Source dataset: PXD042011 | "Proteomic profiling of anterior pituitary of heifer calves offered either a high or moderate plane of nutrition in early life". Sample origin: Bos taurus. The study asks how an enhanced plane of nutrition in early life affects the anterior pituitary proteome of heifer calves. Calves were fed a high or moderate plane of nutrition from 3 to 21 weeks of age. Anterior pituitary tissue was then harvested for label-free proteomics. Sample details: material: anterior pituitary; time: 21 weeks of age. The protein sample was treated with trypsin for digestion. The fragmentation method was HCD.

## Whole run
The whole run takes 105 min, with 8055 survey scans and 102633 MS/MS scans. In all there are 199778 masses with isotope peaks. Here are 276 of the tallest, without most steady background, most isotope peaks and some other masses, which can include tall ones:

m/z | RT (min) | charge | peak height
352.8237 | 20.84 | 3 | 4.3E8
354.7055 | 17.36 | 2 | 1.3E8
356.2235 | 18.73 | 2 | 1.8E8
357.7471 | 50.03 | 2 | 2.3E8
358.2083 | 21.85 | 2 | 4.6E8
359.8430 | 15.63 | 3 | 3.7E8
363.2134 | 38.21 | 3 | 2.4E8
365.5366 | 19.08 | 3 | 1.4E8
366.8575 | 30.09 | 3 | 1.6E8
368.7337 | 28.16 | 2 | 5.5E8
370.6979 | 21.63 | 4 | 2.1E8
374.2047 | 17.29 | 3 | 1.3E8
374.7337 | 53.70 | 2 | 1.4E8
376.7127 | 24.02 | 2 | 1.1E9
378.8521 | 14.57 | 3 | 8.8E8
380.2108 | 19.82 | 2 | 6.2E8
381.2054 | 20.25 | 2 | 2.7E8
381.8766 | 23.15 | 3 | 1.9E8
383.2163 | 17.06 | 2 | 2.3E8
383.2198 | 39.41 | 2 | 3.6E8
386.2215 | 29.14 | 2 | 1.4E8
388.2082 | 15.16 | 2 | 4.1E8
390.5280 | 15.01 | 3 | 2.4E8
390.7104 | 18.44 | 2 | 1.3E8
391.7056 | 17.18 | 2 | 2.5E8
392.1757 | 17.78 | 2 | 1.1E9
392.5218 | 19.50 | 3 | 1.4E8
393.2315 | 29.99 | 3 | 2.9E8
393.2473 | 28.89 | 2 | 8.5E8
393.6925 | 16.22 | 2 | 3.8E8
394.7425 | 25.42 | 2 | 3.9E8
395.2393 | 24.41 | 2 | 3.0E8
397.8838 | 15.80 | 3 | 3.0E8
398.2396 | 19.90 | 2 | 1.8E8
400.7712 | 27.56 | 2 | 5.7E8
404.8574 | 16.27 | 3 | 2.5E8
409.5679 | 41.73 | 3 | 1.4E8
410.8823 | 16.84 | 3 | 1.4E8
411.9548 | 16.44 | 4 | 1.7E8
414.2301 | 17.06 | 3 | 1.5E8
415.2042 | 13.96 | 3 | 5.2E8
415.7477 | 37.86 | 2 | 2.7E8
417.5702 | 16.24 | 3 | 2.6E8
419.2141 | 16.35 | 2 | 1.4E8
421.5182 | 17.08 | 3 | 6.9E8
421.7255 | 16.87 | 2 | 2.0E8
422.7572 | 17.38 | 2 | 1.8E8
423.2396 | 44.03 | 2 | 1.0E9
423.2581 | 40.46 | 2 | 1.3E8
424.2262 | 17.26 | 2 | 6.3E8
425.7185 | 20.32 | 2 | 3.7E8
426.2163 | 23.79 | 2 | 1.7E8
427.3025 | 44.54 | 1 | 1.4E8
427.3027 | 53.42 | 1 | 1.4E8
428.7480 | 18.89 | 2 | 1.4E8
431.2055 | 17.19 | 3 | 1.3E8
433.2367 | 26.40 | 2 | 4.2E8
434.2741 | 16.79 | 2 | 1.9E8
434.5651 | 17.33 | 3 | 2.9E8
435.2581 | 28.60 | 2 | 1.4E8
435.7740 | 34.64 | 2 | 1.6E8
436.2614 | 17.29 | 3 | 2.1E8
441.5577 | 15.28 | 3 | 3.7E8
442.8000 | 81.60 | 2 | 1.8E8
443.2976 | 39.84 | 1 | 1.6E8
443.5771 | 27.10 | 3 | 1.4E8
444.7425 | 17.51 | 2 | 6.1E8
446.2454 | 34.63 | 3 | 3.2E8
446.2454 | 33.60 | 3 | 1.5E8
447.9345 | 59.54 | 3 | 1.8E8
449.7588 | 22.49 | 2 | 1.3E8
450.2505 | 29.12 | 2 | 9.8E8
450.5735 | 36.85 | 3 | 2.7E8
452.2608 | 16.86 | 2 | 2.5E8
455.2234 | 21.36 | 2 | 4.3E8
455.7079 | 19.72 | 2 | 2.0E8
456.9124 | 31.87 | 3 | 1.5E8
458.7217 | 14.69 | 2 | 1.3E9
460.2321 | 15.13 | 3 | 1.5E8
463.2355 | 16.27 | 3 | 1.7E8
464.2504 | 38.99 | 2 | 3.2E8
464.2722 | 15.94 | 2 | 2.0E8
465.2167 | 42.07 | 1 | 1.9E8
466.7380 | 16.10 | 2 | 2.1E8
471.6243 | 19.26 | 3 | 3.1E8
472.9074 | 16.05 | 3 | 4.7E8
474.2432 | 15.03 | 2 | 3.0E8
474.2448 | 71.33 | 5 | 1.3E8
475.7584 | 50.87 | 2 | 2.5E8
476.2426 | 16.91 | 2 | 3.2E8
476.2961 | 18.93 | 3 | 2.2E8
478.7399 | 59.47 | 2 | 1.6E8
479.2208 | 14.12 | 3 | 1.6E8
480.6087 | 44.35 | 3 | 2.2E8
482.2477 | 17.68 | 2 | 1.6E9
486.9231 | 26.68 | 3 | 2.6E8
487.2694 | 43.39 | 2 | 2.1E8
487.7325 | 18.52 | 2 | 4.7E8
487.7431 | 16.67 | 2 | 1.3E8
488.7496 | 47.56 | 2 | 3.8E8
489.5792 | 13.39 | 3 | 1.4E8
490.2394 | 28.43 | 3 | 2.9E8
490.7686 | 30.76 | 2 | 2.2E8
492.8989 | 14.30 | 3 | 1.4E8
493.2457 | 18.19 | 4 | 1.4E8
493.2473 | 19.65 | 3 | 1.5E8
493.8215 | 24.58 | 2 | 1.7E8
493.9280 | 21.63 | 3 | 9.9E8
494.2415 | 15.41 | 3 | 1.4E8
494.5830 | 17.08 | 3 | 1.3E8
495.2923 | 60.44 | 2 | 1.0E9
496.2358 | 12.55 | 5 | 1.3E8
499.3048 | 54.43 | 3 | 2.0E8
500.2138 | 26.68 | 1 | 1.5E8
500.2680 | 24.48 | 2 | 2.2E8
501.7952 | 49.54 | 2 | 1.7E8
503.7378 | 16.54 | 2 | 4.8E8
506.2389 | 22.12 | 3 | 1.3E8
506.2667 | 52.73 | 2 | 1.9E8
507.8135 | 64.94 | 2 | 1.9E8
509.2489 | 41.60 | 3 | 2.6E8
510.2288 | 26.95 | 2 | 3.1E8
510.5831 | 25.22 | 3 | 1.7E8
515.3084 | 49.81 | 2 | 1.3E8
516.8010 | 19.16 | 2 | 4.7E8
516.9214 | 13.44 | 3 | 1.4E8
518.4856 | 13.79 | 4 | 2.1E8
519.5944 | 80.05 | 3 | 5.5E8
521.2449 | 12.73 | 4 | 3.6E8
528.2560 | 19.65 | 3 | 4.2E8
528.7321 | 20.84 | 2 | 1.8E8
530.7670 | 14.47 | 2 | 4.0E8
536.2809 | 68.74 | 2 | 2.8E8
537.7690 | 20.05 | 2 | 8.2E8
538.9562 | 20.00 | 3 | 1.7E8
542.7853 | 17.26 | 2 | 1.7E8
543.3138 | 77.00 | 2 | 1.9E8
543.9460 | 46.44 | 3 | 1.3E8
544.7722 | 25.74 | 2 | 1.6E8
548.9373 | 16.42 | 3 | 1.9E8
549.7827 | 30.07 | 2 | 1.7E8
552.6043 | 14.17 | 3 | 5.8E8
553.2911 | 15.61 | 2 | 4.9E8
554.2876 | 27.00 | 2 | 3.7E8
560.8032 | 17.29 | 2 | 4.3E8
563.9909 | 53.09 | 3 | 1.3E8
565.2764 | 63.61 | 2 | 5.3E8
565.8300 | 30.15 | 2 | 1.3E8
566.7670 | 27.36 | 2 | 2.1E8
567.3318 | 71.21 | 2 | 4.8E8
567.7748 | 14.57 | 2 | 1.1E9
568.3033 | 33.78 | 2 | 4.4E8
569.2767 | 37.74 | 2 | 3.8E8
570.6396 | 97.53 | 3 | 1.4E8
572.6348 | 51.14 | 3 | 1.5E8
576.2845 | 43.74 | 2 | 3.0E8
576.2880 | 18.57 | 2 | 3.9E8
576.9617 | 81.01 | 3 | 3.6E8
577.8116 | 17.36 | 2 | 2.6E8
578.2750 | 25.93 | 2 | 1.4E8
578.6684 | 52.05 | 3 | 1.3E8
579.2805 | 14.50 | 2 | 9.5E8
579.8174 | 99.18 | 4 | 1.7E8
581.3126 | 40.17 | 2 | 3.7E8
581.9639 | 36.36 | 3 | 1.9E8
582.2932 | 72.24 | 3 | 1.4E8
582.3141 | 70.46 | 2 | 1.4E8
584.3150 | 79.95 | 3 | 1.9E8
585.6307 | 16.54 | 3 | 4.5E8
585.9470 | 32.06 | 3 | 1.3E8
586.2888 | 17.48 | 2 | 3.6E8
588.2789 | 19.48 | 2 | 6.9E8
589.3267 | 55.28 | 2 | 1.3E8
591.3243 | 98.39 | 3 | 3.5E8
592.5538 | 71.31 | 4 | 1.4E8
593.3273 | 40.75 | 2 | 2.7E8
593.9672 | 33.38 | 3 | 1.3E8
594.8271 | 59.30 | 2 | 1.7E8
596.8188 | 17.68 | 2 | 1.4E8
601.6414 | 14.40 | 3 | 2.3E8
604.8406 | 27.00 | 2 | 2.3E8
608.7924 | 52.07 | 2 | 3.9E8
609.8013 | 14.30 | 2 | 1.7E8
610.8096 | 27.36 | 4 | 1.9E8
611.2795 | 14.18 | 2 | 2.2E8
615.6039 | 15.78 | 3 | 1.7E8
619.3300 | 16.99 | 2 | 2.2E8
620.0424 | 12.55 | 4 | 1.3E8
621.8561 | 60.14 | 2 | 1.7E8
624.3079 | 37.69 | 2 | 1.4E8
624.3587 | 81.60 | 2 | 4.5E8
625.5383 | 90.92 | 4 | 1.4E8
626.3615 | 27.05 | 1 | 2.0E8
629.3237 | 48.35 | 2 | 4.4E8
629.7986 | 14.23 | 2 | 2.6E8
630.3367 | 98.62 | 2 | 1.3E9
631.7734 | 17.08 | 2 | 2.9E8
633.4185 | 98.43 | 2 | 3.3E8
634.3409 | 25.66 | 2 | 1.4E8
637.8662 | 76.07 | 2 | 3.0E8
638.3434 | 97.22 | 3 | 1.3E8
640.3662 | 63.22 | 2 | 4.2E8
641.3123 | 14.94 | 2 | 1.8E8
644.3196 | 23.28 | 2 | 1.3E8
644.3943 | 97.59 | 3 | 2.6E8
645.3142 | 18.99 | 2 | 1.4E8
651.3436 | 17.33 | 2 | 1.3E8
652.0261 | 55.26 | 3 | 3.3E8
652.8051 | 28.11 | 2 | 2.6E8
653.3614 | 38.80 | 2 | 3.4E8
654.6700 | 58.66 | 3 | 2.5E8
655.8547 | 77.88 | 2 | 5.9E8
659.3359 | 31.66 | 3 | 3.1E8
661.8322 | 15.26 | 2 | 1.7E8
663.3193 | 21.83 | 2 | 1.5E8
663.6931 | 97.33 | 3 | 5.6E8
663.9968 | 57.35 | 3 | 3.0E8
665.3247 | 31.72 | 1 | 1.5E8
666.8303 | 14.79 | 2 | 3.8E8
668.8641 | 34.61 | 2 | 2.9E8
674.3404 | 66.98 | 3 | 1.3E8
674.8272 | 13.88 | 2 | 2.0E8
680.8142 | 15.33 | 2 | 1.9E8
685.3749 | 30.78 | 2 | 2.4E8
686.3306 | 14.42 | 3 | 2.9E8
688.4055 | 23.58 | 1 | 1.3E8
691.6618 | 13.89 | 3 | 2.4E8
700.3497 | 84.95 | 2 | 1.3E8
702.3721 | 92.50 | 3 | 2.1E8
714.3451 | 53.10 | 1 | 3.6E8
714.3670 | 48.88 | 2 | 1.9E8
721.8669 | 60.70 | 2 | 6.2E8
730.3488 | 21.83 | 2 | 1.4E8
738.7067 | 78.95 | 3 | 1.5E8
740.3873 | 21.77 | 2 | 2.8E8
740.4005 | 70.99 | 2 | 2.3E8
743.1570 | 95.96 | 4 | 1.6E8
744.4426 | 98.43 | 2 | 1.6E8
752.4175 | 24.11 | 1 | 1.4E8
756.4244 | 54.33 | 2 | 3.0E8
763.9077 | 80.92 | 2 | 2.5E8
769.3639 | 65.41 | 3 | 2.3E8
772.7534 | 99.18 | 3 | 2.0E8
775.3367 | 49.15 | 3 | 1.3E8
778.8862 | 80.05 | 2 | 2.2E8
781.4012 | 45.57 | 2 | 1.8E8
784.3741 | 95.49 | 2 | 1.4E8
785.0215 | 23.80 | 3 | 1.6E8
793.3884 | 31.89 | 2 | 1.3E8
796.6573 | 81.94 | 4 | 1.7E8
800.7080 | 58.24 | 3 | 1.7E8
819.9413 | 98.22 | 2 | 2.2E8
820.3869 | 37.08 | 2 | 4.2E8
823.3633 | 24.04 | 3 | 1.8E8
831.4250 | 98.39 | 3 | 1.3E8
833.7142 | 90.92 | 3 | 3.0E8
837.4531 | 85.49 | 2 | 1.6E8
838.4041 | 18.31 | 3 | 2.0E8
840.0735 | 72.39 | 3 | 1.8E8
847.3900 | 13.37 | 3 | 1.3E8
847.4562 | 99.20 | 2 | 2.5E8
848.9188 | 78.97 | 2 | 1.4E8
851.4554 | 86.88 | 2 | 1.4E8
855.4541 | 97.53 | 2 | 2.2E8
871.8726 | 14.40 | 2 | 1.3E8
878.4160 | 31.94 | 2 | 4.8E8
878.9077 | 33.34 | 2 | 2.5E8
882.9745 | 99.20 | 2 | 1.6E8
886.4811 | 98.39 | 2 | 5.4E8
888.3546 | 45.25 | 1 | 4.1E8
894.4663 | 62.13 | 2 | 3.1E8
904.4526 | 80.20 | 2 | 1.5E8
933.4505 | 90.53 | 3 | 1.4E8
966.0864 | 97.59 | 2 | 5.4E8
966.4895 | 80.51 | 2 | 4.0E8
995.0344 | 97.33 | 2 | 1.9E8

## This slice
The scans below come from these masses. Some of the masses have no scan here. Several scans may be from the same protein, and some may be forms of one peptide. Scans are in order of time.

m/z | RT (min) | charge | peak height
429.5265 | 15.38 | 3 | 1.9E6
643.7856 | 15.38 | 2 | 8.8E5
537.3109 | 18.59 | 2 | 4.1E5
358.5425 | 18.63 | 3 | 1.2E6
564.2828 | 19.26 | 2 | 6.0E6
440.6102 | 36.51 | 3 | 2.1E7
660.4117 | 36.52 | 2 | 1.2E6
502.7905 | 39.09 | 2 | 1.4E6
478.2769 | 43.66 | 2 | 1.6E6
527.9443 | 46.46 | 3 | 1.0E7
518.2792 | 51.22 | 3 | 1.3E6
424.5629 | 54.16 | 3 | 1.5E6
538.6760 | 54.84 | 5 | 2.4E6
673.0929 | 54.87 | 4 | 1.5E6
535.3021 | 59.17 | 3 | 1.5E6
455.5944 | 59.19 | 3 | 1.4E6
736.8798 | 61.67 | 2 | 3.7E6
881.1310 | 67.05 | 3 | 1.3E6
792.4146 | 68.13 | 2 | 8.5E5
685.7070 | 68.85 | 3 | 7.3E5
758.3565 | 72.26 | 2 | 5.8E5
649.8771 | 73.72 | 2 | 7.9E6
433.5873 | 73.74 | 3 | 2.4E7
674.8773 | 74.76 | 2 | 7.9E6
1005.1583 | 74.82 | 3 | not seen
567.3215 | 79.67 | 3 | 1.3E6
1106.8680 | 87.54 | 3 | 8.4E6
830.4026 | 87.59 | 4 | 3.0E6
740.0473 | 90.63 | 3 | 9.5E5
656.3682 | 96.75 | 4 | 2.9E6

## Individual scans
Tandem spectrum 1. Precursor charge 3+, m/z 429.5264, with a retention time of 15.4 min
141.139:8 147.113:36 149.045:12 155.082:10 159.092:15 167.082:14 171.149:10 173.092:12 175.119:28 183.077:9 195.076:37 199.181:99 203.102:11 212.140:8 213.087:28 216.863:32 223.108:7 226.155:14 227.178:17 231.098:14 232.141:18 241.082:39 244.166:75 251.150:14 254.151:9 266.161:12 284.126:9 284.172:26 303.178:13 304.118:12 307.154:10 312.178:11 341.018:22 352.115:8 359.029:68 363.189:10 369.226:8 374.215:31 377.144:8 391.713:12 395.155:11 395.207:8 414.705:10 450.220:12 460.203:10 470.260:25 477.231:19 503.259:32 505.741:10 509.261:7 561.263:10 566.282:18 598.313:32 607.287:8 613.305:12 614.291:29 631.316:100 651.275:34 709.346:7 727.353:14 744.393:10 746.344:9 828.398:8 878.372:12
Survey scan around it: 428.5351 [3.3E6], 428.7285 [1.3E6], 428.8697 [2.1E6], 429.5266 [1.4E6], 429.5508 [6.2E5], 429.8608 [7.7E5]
Fragment annotation: 147.113 = y1 +K; 284.172 = y2 +H; 598.313 = y4 +WQ; 727.353 = y5 +E; 828.398 = y6 +T; 414.705 = y6++; 450.220 = y7++ +A; 266.161 = y2-H2O; 395.207 = y3-NH3; 709.346 = y5-H2O; 505.741 = y8-H2O++; 241.082 = b2-H2O; 231.098 = a2; 159.092 = Imm-W
Suggested sequence: EEEATEWQHK
Conf.: 0.99
Also possible: none found

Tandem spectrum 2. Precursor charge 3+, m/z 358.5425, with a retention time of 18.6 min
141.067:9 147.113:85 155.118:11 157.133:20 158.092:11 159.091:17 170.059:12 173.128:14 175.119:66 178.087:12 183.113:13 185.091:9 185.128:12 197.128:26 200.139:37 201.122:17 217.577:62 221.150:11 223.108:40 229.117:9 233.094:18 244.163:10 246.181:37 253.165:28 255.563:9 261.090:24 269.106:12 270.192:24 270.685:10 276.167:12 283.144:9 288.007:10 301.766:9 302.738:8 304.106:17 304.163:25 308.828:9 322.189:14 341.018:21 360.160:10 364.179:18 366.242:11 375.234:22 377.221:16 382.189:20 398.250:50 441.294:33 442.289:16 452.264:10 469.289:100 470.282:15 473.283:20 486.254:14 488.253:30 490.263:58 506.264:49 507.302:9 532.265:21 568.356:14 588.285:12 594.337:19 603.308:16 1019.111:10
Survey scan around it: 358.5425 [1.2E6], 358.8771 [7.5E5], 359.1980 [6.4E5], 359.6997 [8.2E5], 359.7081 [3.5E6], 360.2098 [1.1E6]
Fragment annotation: 147.113 = y1 +K; 246.181 = y2 +V; 377.221 = y3 +M; 506.264 = y4 +E; 270.192 = b2 +LR; 398.250 = b3 +Q; 469.289 = b4 +A; 568.356 = b5 +V; 488.253 = y4-H2O; 253.165 = b2-NH3; 452.264 = b4-NH3; 276.167 = b5-NH3++; 441.294 = a4; 360.160 = internal VEM
Suggested sequence: LRQAVEMVK
Conf.: 0.99
Also possible: none found

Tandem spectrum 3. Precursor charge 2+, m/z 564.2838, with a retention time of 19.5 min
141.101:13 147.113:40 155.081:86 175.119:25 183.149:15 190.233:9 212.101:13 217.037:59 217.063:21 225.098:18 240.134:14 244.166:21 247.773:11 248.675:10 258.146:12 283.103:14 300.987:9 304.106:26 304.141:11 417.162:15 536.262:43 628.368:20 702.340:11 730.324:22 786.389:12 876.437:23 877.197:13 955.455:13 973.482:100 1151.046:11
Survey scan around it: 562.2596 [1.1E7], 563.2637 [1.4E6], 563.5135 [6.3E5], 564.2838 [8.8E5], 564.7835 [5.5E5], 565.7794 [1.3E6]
Fragment annotation: 147.113 = y1 +K; 244.166 = y2 +P; 876.437 = y8; 973.482 = y9 +P; 155.081 = b2 +GP
Suggested sequence: GPPTSDSELPK
Conf.: 0.90
Also possible: none found

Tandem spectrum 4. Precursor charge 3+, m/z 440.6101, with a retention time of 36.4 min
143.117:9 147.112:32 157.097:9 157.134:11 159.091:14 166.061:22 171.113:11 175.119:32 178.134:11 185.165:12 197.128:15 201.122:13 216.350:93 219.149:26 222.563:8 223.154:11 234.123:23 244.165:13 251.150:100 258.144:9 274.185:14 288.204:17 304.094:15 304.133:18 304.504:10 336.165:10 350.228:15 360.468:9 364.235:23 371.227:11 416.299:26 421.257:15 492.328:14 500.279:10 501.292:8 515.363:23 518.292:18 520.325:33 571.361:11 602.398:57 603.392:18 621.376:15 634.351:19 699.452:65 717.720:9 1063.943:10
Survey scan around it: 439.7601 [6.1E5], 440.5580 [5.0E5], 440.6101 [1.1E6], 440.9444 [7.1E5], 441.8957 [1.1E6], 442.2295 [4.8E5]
Fragment annotation: 147.112 = y1 +K; 416.299 = y3 +IR; 515.363 = y4 +V; 602.398 = y5 +S; 699.452 = y6 +P; 350.228 = y6++; 251.150 = b2 +LH; 364.235 = b3 +L; 421.257 = b4 +G; 520.325 = b5 +V; 621.376 = b6 +T; 223.154 = a2; 492.328 = a5; 143.117 = internal LG-CO; 157.097 = internal GV; 171.113 = internal LG; 201.122 = internal VT; 258.144 = internal GVT; 371.227 = internal LGVT
Suggested sequence: LHLGVTPSVIRK
Conf.: 0.99
Also possible: none found

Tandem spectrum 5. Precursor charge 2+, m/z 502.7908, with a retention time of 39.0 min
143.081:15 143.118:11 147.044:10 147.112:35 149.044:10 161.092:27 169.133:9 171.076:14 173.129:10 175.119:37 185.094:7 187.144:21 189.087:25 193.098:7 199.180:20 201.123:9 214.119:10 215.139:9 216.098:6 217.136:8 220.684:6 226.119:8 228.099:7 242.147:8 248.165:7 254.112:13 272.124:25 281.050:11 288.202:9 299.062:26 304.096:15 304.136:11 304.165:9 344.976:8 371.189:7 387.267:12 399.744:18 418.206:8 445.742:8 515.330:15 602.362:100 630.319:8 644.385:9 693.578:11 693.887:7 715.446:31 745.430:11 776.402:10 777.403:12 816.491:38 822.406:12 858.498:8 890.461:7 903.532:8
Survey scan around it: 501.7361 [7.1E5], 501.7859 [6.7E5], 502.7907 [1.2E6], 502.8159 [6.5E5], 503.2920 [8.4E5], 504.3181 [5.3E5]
Fragment annotation: 175.119 = y1 +R; 288.202 = y2 +L; 387.267 = y3 +V; 515.330 = y4 +Q; 602.362 = y5 +S; 715.446 = y6 +L; 816.491 = y7 +T; 903.532 = y8 +S; 189.087 = b2 +TS; 399.744 = y7-H2O++; 171.076 = b2-H2O; 272.124 = b3-H2O; 161.092 = a2; 173.129 = internal LS-CO; 187.144 = internal TL-CO; 201.123 = internal LS; 215.139 = internal TL; 216.098 = internal SQ
Suggested sequence: TSTLSQVLR
Conf.: 0.99
Also possible: none found

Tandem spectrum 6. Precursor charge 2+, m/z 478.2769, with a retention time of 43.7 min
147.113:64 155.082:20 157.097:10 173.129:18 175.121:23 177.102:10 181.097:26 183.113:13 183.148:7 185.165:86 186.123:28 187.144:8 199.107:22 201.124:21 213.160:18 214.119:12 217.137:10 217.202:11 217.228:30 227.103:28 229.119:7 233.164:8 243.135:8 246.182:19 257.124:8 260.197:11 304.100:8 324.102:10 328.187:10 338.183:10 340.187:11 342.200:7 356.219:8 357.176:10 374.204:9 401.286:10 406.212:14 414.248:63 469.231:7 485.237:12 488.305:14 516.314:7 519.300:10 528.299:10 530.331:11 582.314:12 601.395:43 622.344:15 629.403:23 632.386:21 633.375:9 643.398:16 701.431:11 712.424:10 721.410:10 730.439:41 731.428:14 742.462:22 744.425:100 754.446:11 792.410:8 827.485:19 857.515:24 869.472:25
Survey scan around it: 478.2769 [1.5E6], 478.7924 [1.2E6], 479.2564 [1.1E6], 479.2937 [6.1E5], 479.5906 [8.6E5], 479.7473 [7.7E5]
Fragment annotation: 147.113 = y1 +K; 246.182 = y2 +V; 488.305 = y4 +EL; 601.395 = y5 +L; 730.439 = y6 +E; 827.485 = y7 +P; 414.248 = y7++; 712.424 = y6-H2O; 340.187 = internal PEL; 356.219 = internal LEL; 469.231 = internal PELE; 582.314 = internal PELEL
Suggested sequence: AGPELELVK
Conf.: 0.99
Also possible: none found

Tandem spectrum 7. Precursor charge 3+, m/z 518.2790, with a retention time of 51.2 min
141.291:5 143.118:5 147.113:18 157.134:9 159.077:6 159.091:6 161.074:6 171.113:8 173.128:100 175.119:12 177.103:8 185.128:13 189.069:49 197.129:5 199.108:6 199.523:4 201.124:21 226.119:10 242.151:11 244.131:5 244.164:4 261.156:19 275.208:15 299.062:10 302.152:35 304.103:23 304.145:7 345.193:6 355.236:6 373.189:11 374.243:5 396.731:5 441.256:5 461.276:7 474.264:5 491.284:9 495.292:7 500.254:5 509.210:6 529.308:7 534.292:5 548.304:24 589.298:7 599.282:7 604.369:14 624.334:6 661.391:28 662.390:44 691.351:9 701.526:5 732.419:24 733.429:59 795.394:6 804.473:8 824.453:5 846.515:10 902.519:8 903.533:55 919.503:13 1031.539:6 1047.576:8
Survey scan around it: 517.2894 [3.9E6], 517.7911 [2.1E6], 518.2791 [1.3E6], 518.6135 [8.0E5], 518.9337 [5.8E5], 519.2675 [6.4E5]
Fragment annotation: 147.113 = y1 +K; 275.208 = y2 +K; 491.284 = y4 +TD; 604.369 = y5 +L; 919.503 = y8 +DSI; 1047.576 = y9 +Q; 201.124 = b2 +SL; 173.128 = a2
Suggested sequence: SLTGFQDSILTDKK
Conf.: 0.99
Also possible: none found
Further peaks fit a co-eluting peptide: MGLALSSLNK (2+), giving 189.069 = b2; 261.156 = y2; 302.152 = b3; 373.189 = b4; 374.243 = y3; 461.276 = y4; 548.304 = y5; 661.391 = y6

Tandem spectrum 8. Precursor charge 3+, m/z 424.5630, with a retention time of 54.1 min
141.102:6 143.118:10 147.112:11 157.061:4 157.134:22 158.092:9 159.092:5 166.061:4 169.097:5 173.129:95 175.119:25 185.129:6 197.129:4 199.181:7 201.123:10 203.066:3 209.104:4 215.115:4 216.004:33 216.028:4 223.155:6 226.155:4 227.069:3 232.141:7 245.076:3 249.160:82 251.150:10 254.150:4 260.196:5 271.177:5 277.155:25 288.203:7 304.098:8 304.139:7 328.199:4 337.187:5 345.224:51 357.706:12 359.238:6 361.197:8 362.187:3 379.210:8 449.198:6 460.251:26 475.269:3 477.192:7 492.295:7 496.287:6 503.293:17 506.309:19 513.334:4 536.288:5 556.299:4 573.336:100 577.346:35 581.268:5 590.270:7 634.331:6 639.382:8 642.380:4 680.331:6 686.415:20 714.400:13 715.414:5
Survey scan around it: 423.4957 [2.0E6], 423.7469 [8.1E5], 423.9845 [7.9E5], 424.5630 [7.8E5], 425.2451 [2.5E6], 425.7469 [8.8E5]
Fragment annotation: 175.119 = y1 +R; 288.203 = y2 +I; 359.238 = y3 +A; 506.309 = y4 +F; 577.346 = y5 +A; 714.400 = y6 +H; 357.706 = y6++; 536.288 = y9++ +EDI; 201.123 = b2 +SI; 158.092 = y1-NH3; 271.177 = y2-NH3; 173.129 = a2
Suggested sequence: SIEDIHAFAIR
Conf.: 0.99
Also possible: none found
Further peaks fit a co-eluting peptide: QHLLFMSQIR (3+), giving 379.210 = b3; 492.295 = b4; 503.293 = y4; 634.331 = y5

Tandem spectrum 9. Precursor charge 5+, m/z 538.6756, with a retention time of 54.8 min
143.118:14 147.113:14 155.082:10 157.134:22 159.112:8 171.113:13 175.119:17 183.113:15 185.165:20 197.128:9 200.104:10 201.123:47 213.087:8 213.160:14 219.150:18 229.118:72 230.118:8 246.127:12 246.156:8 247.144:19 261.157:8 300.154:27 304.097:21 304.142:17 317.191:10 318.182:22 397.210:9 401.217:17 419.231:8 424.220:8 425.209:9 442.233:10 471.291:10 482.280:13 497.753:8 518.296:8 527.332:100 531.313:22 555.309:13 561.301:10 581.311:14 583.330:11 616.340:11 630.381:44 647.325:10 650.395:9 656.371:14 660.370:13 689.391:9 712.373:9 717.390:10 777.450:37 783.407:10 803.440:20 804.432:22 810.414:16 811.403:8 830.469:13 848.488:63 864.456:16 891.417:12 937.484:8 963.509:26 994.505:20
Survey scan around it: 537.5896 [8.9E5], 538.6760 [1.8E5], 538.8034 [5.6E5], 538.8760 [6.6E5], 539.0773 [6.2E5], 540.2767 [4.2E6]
Fragment annotation: 175.119 = y1 +R; 482.280 = y4 +HAV; 583.330 = y5 +T; 712.373 = y6 +E; 783.407 = y7 +A; 937.484 = y9 +GP; 994.505 = y10 +G; 497.753 = y10++; 200.104 = b2 +QA; 442.233 = b4 +EL; 555.309 = b5 +L; 424.220 = b4-H2O; 425.209 = b4-NH3; 650.395 = b6-H2O
Suggested sequence: QAELLLSGAEFHHYVGGPAETHAVR
Conf.: 0.90
Also possible: none found
Further peaks fit a co-eluting peptide: VFAVVITDGR (2+), giving 247.144 = b2; 318.182 = b3; 561.301 = y5; 660.370 = y6; 830.469 = y8

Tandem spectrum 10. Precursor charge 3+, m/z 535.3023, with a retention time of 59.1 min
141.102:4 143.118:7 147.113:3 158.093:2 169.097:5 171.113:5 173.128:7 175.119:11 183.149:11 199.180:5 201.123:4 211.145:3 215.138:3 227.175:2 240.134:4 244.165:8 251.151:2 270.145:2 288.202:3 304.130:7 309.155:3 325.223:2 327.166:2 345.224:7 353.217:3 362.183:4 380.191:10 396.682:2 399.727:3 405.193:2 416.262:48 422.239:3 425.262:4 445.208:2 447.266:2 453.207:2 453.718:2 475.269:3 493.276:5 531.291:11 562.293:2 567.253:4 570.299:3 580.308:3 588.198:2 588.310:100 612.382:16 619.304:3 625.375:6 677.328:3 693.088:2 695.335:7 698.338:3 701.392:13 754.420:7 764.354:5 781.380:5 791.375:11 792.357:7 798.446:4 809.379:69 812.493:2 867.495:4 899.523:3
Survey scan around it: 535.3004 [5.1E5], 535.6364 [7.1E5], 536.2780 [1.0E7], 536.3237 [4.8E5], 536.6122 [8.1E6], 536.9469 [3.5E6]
Fragment annotation: 175.119 = y1 +R; 288.202 = y2 +L; 425.262 = y3 +H; 625.375 = y5 +SI; 754.420 = y6 +E; 867.495 = y7 +L; 169.097 = b2 +PA; 240.134 = b3 +A; 353.217 = b4 +L; 158.093 = y1-NH3; 141.102 = a2; 325.223 = a4
Suggested sequence: PAALQQQLESIHLR
Conf.: 0.90
Also possible: none found

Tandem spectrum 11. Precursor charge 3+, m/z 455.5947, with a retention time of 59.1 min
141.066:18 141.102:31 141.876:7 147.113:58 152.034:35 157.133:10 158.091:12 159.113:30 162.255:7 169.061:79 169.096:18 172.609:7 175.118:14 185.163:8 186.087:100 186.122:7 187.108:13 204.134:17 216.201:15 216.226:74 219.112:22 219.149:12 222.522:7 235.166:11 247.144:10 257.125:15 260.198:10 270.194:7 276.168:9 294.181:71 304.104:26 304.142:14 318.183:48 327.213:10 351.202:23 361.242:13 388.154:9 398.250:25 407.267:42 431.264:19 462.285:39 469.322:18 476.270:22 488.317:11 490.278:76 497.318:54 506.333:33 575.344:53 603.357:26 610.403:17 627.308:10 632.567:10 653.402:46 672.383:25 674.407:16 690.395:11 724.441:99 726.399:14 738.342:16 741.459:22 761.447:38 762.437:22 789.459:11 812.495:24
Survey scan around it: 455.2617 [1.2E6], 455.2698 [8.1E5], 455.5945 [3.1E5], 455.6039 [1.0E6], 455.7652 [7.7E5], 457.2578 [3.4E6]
Fragment annotation: 147.113 = y1 +K; 204.134 = y2 +G; 351.202 = y3 +F; 627.308 = y5 +EF; 270.194 = b2 +IR; 398.250 = b3 +Q; 497.318 = b4 +V; 610.403 = b5 +I; 186.122 = y2-H2O; 187.108 = y2-NH3; 738.342 = y6-NH3; 469.322 = a4
Suggested sequence: IRQVIQEFFGK
Conf.: 0.90
Also possible: none found

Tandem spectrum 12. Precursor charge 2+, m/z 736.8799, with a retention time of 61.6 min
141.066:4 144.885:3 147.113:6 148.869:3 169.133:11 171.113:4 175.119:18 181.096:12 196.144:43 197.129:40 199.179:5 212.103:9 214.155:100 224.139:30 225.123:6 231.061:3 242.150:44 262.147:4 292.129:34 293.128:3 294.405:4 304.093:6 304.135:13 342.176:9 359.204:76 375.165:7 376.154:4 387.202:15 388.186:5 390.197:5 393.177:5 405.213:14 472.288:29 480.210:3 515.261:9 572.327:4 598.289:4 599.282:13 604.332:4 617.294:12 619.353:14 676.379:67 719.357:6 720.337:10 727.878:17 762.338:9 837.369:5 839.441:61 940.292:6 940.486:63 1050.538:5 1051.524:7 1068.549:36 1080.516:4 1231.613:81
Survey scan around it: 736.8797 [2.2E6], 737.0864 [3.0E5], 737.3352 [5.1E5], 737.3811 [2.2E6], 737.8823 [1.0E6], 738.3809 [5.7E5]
Fragment annotation: 175.119 = y1 +R; 262.147 = y2 +S; 359.204 = y3 +P; 472.288 = y4 +L; 619.353 = y5 +F; 676.379 = y6 +G; 839.441 = y7 +Y; 940.486 = y8 +T; 1068.549 = y9 +Q; 1231.613 = y10 +Y; 242.150 = b2 +QI; 405.213 = b3 +Y; 342.176 = y3-NH3; 1050.538 = y9-H2O; 1051.524 = y9-NH3; 224.139 = b2-H2O; 225.123 = b2-NH3; 387.202 = b3-H2O; 388.186 = b3-NH3; 515.261 = b4-H2O; 617.294 = b5-NH3; 837.369 = b7-NH3; 214.155 = a2; 727.878 = precursor-H2O++; 292.129 = internal YQ; 375.165 = internal YQT-H2O; 393.177 = internal YQT
Suggested sequence: QIYQTYGFLPSR
Conf.: 0.99
Also possible: none found

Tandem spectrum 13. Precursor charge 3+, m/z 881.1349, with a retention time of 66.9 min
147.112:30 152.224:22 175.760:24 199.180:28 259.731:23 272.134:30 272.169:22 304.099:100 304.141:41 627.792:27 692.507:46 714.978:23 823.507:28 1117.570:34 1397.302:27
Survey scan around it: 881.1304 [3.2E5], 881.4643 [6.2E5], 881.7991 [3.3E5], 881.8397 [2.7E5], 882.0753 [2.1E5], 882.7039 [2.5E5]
Fragment annotation: -
Suggested sequence: not identified

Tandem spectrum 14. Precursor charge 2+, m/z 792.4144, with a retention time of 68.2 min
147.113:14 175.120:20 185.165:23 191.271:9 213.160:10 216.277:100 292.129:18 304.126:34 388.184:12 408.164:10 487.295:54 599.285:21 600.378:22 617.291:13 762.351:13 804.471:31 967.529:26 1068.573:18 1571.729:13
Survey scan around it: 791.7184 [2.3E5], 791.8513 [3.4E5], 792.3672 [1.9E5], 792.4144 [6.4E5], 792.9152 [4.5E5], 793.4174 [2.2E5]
Fragment annotation: 147.113 = y1 +K; 487.295 = y4 +PSR; 600.378 = y5 +L; 804.471 = y7 +GF; 967.529 = y8 +Y; 1068.573 = y9 +T; 388.184 = b3 +(-17.03)-QIY; 617.291 = b5 +QT; 599.285 = b5-H2O; 762.351 = b6-H2O; 292.129 = internal YQ
Suggested sequence: (-17.03)-QIYQTYGFLPSRK
Conf.: 0.99
Also possible: none found

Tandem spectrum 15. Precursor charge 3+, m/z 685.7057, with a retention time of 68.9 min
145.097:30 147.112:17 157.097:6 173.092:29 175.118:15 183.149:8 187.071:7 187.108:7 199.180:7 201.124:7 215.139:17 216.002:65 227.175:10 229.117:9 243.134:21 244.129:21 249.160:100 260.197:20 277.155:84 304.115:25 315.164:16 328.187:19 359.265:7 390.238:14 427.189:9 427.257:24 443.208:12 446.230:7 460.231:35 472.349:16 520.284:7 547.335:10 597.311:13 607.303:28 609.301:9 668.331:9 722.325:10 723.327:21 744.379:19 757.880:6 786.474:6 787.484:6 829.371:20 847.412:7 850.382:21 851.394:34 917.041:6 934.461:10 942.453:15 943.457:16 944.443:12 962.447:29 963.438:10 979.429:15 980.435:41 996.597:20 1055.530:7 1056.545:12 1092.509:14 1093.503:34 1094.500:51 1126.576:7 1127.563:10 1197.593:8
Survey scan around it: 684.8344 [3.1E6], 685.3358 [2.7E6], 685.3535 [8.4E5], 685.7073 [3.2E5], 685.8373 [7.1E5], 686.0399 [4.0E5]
Fragment annotation: 147.112 = y1 +K; 260.197 = y2 +L; 786.474 = y8; 547.335 = y11++ +PPI; 597.311 = b6; 744.379 = b7 +F; 962.447 = b9 +MS; 944.443 = b9-H2O; 934.461 = a9
Suggested sequence: RNSPAAFMSPPIGTVTPALK
Conf.: 0.90
Also possible: none found
Further peaks fit a co-eluting peptide: YLLEQDFPGMR (2+), giving 175.118 = y1; 277.155 = b2; 390.238 = b3; 460.231 = y4; 607.303 = y5; 722.325 = y6; 850.382 = y7; 979.429 = y8; 1092.509 = y9

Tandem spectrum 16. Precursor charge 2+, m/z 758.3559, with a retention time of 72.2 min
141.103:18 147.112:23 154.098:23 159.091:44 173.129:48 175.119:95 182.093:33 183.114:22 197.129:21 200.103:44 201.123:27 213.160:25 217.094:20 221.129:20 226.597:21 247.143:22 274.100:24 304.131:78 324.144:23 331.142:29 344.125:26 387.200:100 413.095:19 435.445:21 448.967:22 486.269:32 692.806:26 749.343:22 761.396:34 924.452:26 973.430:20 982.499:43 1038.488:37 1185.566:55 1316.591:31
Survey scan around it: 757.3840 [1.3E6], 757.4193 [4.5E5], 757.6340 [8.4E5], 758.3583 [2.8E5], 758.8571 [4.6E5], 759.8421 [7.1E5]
Fragment annotation: 175.119 = y1 +R; 387.200 = y3 +PD; 486.269 = y4 +V; 761.396 = y6 +FQ; 924.452 = y7 +Y; 1038.488 = y8 +N; 1185.566 = y9 +F; 1316.591 = y10 +M; 200.103 = b2 +QA; 331.142 = b3 +M; 182.093 = b2-H2O; 749.343 = precursor-H2O++; 197.129 = internal VP
Suggested sequence: QAMFNYFQVPDR
Conf.: 0.99
Also possible: none found

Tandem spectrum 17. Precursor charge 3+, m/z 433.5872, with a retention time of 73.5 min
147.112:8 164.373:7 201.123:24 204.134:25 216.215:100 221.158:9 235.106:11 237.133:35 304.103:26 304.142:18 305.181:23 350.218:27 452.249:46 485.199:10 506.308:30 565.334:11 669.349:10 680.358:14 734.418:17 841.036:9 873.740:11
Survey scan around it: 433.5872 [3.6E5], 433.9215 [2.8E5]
Fragment annotation: 147.112 = y1 +K; 204.134 = y2 +G; 305.181 = y3 +T; 452.249 = y4 +F; 565.334 = y5 +I; 680.358 = y6 +D; 237.133 = b2 +VH; 350.218 = b3 +L; 506.308 = b5 +VG; 734.418 = b7 +ID
Suggested sequence: VHLVGIDIFTGK
Conf.: 0.99
Also possible: none found

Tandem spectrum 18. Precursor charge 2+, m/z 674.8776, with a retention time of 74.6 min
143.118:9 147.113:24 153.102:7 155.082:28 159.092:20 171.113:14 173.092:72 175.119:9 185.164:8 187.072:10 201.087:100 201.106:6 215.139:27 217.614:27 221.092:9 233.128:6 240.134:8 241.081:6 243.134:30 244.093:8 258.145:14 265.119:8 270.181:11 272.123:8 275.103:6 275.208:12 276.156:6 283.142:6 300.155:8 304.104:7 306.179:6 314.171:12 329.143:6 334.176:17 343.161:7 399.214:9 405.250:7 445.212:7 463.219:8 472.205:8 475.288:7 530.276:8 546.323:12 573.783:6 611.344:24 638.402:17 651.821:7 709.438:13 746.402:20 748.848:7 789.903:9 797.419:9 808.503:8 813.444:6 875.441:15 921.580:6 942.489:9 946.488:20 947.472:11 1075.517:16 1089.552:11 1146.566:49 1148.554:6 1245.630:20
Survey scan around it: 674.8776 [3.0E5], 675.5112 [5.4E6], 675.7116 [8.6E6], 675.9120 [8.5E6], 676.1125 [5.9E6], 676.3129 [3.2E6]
Fragment annotation: 147.113 = y1 +K; 201.087 = b2 +AE; 813.444 = b7; 942.489 = b8 +E; 1089.552 = b9 +F; 173.092 = a2
Suggested sequence: AEDKQKLEFLK
Conf.: 0.35
Also possible: DRLVTLDEFLK [0.20]
Further peaks fit a co-eluting peptide: AELEYGLVAEAEAEAAEKK (3+), giving 275.208 = y2; 314.171 = b3; 475.288 = y4; 546.323 = y5; 746.402 = y7; 875.441 = y8; 946.488 = b9; 1075.517 = y10; 1146.566 = b11; 1245.630 = y12

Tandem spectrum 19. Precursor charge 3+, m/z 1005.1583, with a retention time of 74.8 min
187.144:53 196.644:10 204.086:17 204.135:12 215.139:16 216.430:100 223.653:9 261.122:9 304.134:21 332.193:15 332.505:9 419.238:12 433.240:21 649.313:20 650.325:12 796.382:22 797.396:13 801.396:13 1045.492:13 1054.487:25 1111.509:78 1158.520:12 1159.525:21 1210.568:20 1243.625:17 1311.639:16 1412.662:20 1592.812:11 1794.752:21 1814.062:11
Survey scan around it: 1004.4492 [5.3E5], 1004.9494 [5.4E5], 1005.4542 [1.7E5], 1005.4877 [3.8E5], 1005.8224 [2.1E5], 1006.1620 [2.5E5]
Fragment annotation: 419.238 = y3 +PFR; 1054.487 = y9; 1111.509 = y10 +G; 1210.568 = y11 +V; 1311.639 = y12 +T; 1412.662 = y13 +T; 801.396 = b14++; 649.313 = b5-NH3
Suggested sequence: HQFRPSFPASSPYVTTVGGTSFQN(+0.98)PFR
Conf.: 0.45
Also possible: HQFRPSFPASSPYVTTVGGTSFQ(+0.98)NPFR [0.10]

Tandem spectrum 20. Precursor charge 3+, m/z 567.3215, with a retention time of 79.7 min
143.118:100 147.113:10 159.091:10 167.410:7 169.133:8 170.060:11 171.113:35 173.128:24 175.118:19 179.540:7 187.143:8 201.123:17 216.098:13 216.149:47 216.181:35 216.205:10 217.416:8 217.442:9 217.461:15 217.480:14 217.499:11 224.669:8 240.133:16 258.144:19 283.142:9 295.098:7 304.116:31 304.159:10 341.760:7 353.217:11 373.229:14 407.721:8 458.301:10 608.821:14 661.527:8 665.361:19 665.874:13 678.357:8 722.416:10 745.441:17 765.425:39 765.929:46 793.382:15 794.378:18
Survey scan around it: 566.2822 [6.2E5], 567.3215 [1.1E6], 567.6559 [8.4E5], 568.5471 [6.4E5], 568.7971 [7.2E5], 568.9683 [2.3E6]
Fragment annotation: 175.118 = y1 +R; 745.441 = y6; 373.229 = y6++; 608.821 = y10++; 665.361 = y11++ +I; 765.425 = y13++ +SL; 171.113 = b2 +AV; 258.144 = b3 +S; 240.133 = b3-H2O; 353.217 = b4-H2O; 143.118 = a2; 765.929 = y13++ isotope
Suggested sequence: AVSLINEIDIGRFPR
Conf.: 0.90
Also possible: none found

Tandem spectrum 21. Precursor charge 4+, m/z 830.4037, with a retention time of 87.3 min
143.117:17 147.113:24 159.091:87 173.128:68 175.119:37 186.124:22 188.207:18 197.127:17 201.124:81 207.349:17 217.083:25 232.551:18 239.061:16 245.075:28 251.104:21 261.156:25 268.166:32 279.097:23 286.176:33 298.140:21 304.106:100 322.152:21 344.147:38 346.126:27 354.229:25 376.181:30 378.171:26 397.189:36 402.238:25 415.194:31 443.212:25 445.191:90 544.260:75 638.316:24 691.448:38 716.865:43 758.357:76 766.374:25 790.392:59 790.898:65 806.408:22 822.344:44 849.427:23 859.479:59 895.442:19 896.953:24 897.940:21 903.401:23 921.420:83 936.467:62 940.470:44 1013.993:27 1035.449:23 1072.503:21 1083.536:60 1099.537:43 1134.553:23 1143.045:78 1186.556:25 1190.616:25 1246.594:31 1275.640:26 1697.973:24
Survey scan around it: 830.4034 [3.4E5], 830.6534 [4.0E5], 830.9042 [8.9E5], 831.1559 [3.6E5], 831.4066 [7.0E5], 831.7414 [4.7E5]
Fragment annotation: 175.119 = y1 +R; 716.865 = y12++; 790.392 = y13++ +F; 896.953 = y15++ +NV; 940.470 = y16++ +S; 1013.993 = y17++ +F; 1099.537 = y20++ +GGG; 1143.045 = y21++ +S; 201.124 = b2 +VT; 445.191 = b4 +DE; 544.260 = b5 +V; 758.357 = b7 +VD; 921.420 = b8 +Y; 298.140 = b3-H2O; 903.401 = b8-H2O; 173.128 = a2; 344.147 = internal DEV; 346.126 = internal TDE; 443.212 = internal DEVV; 790.898 = y13++ isotope
Suggested sequence: VTDEVVDYISGGGFSNVFPRPSYQEEAVTR
Conf.: 0.90
Also possible: none found
Further peaks fit a co-eluting peptide: EVWYFGLQYVDNK (2+), giving 147.113 = y1; 261.156 = y2; 376.181 = y3; 415.194 = b3; 638.316 = y5; 766.374 = y6; 1186.556 = b9

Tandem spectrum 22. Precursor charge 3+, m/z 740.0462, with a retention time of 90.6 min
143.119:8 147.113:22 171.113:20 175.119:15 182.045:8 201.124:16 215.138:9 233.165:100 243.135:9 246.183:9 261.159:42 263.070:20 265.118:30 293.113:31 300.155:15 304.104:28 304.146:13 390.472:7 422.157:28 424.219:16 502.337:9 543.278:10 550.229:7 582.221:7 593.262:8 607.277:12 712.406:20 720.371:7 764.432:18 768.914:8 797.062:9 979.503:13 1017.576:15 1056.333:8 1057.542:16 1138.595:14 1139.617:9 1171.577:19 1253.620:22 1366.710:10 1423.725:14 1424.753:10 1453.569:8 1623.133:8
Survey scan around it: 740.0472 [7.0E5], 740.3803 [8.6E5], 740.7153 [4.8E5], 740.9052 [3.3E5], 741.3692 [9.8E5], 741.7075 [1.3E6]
Fragment annotation: 147.113 = y1 +K; 502.337 = y4 +NLK; 764.432 = y6 +FD; 1138.595 = y10; 1253.620 = y11 +D; 1366.710 = y12 +L; 1423.725 = y13 +G; 768.914 = y14++ +L; 979.503 = y17++ +YEE; 261.159 = b2 +FL; 424.219 = b3 +Y; 233.165 = a2; 300.155 = internal ELG; 422.157 = internal YEE
Suggested sequence: FLYEELGLDSTSVFDNLKK
Conf.: 0.99
Also possible: none found

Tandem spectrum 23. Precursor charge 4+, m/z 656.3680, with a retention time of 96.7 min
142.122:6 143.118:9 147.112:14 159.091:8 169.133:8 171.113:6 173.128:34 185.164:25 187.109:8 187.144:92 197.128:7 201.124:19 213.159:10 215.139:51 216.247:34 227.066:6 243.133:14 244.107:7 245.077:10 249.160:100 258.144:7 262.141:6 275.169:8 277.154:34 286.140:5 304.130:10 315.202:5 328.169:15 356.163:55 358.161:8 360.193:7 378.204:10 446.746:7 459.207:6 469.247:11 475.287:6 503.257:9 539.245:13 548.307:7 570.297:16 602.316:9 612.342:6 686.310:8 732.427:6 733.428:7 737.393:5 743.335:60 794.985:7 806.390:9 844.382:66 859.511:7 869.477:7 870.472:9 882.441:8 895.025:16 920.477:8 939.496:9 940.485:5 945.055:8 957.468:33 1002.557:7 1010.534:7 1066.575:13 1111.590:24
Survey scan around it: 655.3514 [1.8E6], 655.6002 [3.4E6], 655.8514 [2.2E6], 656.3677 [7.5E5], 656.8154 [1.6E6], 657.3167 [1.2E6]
Fragment annotation: 147.112 = y1 +K; 275.169 = y2 +Q; 475.287 = y4 +TV; 612.342 = y5 +H; 794.985 = y14++; 859.511 = y15++ +E; 895.025 = y16++ +A; 1066.575 = y19++ +EDV; 277.154 = b2 +YL; 378.204 = b3 +T; 258.144 = y2-NH3; 360.193 = b3-H2O; 602.316 = b5-H2O; 249.160 = a2; 286.140 = internal DVA; 358.161 = internal LED; 459.207 = internal TLED
Suggested sequence: YLTLEDVAELVRPSPLTLHTVQK
Conf.: 0.90
Also possible: none found
Further peaks fit a co-eluting peptide: VIHDHFGIVEGLMTTVHAITATQK (4+), giving 213.159 = b2; 548.307 = y5; 732.427 = y7; 806.390 = b7; 869.477 = y8

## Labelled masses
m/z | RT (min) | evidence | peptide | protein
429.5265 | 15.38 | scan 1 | EEEATEWQHK | RDX
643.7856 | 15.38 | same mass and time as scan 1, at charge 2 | EEEATEWQHK | RDX
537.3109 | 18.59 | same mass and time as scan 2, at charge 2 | LRQAVEMVK | HSPA13
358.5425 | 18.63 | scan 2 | LRQAVEMVK | HSPA13
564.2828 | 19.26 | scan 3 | GPPTSDSELPK | HSPA13
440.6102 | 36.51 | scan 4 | LHLGVTPSVIRK | TPP1
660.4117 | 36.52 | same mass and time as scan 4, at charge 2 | LHLGVTPSVIRK | TPP1
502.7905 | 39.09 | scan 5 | TSTLSQVLR | FAM114A1
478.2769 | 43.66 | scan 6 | AGPELELVK | COG7
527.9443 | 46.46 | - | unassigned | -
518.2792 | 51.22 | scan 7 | SLTGFQDSILTDKK | COG7
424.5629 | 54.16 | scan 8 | SIEDIHAFAIR | FAM114A1
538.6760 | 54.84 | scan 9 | QAELLLSGAEFHHYVGGPAETHAVR | TPP1
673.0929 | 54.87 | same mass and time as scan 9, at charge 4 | QAELLLSGAEFHHYVGGPAETHAVR | TPP1
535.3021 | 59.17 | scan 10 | PAALQQQLESIHLR | COMMD10
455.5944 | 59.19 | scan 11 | IRQVIQEFFGK | HSPA13
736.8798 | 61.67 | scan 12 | QIYQTYGFLPSR | HSPA13
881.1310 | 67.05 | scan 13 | unassigned | -
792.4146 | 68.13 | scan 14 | (-17.03)-QIYQTYGFLPSRK | HSPA13
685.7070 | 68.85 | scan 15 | RNSPAAFMSPPIGTVTPALK | POLDIP3
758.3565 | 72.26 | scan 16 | QAMFNYFQVPDR | NAGK
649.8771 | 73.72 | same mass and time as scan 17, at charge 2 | VHLVGIDIFTGK | EIF5A
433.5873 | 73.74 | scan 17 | VHLVGIDIFTGK | EIF5A
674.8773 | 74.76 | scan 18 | AEDKQKLEFLK (only a guess) | TM9SF2, if the peptide is right
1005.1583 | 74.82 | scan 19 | HQFRPSFPASSPYVTTVGGTSFQN(+0.98)PFR (only a guess) | TPP1, if the peptide is right
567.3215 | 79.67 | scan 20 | AVSLINEIDIGRFPR | COMMD10
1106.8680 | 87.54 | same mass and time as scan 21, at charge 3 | VTDEVVDYISGGGFSNVFPRPSYQEEAVTR | TPP1
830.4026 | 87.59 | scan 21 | VTDEVVDYISGGGFSNVFPRPSYQEEAVTR | TPP1
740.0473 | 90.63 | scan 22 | FLYEELGLDSTSVFDNLKK | PREPL
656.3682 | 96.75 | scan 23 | YLTLEDVAELVRPSPLTLHTVQK | TPP1

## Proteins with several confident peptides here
- Scans 2, 3, 11, 12 and 14: 5 peptides of Heat shock 70 kDa protein 13 (HSPA13, Q2TBX4). These scans cover residues 270-282, 288-296, 320-330 and 414-424 of its 471 residues.
- Scans 4, 9, 21 and 23: 4 peptides of Tripeptidyl-peptidase 1 (TPP1, Q0V8B6). These scans cover residues 79-101, 128-152, 196-207 and 399-428 of its 563 residues. Scan 19 may belong here too.
- Scans 5 and 8: 2 peptides of Protein FAM114A2 (FAM114A1, Q2T9N1). These scans cover residues 211-219 and 376-386 of its 500 residues.
- Scans 6 and 7: 2 peptides of Conserved oligomeric Golgi complex subunit 7 (COG7, A2VDR8). These scans cover residues 305-313 and 509-522 of its 770 residues.
- Scans 10 and 20: 2 peptides of COMM domain containing 10 (COMMD10, A4FUB5). These scans cover residues 18-32 and 89-102 of its 202 residues.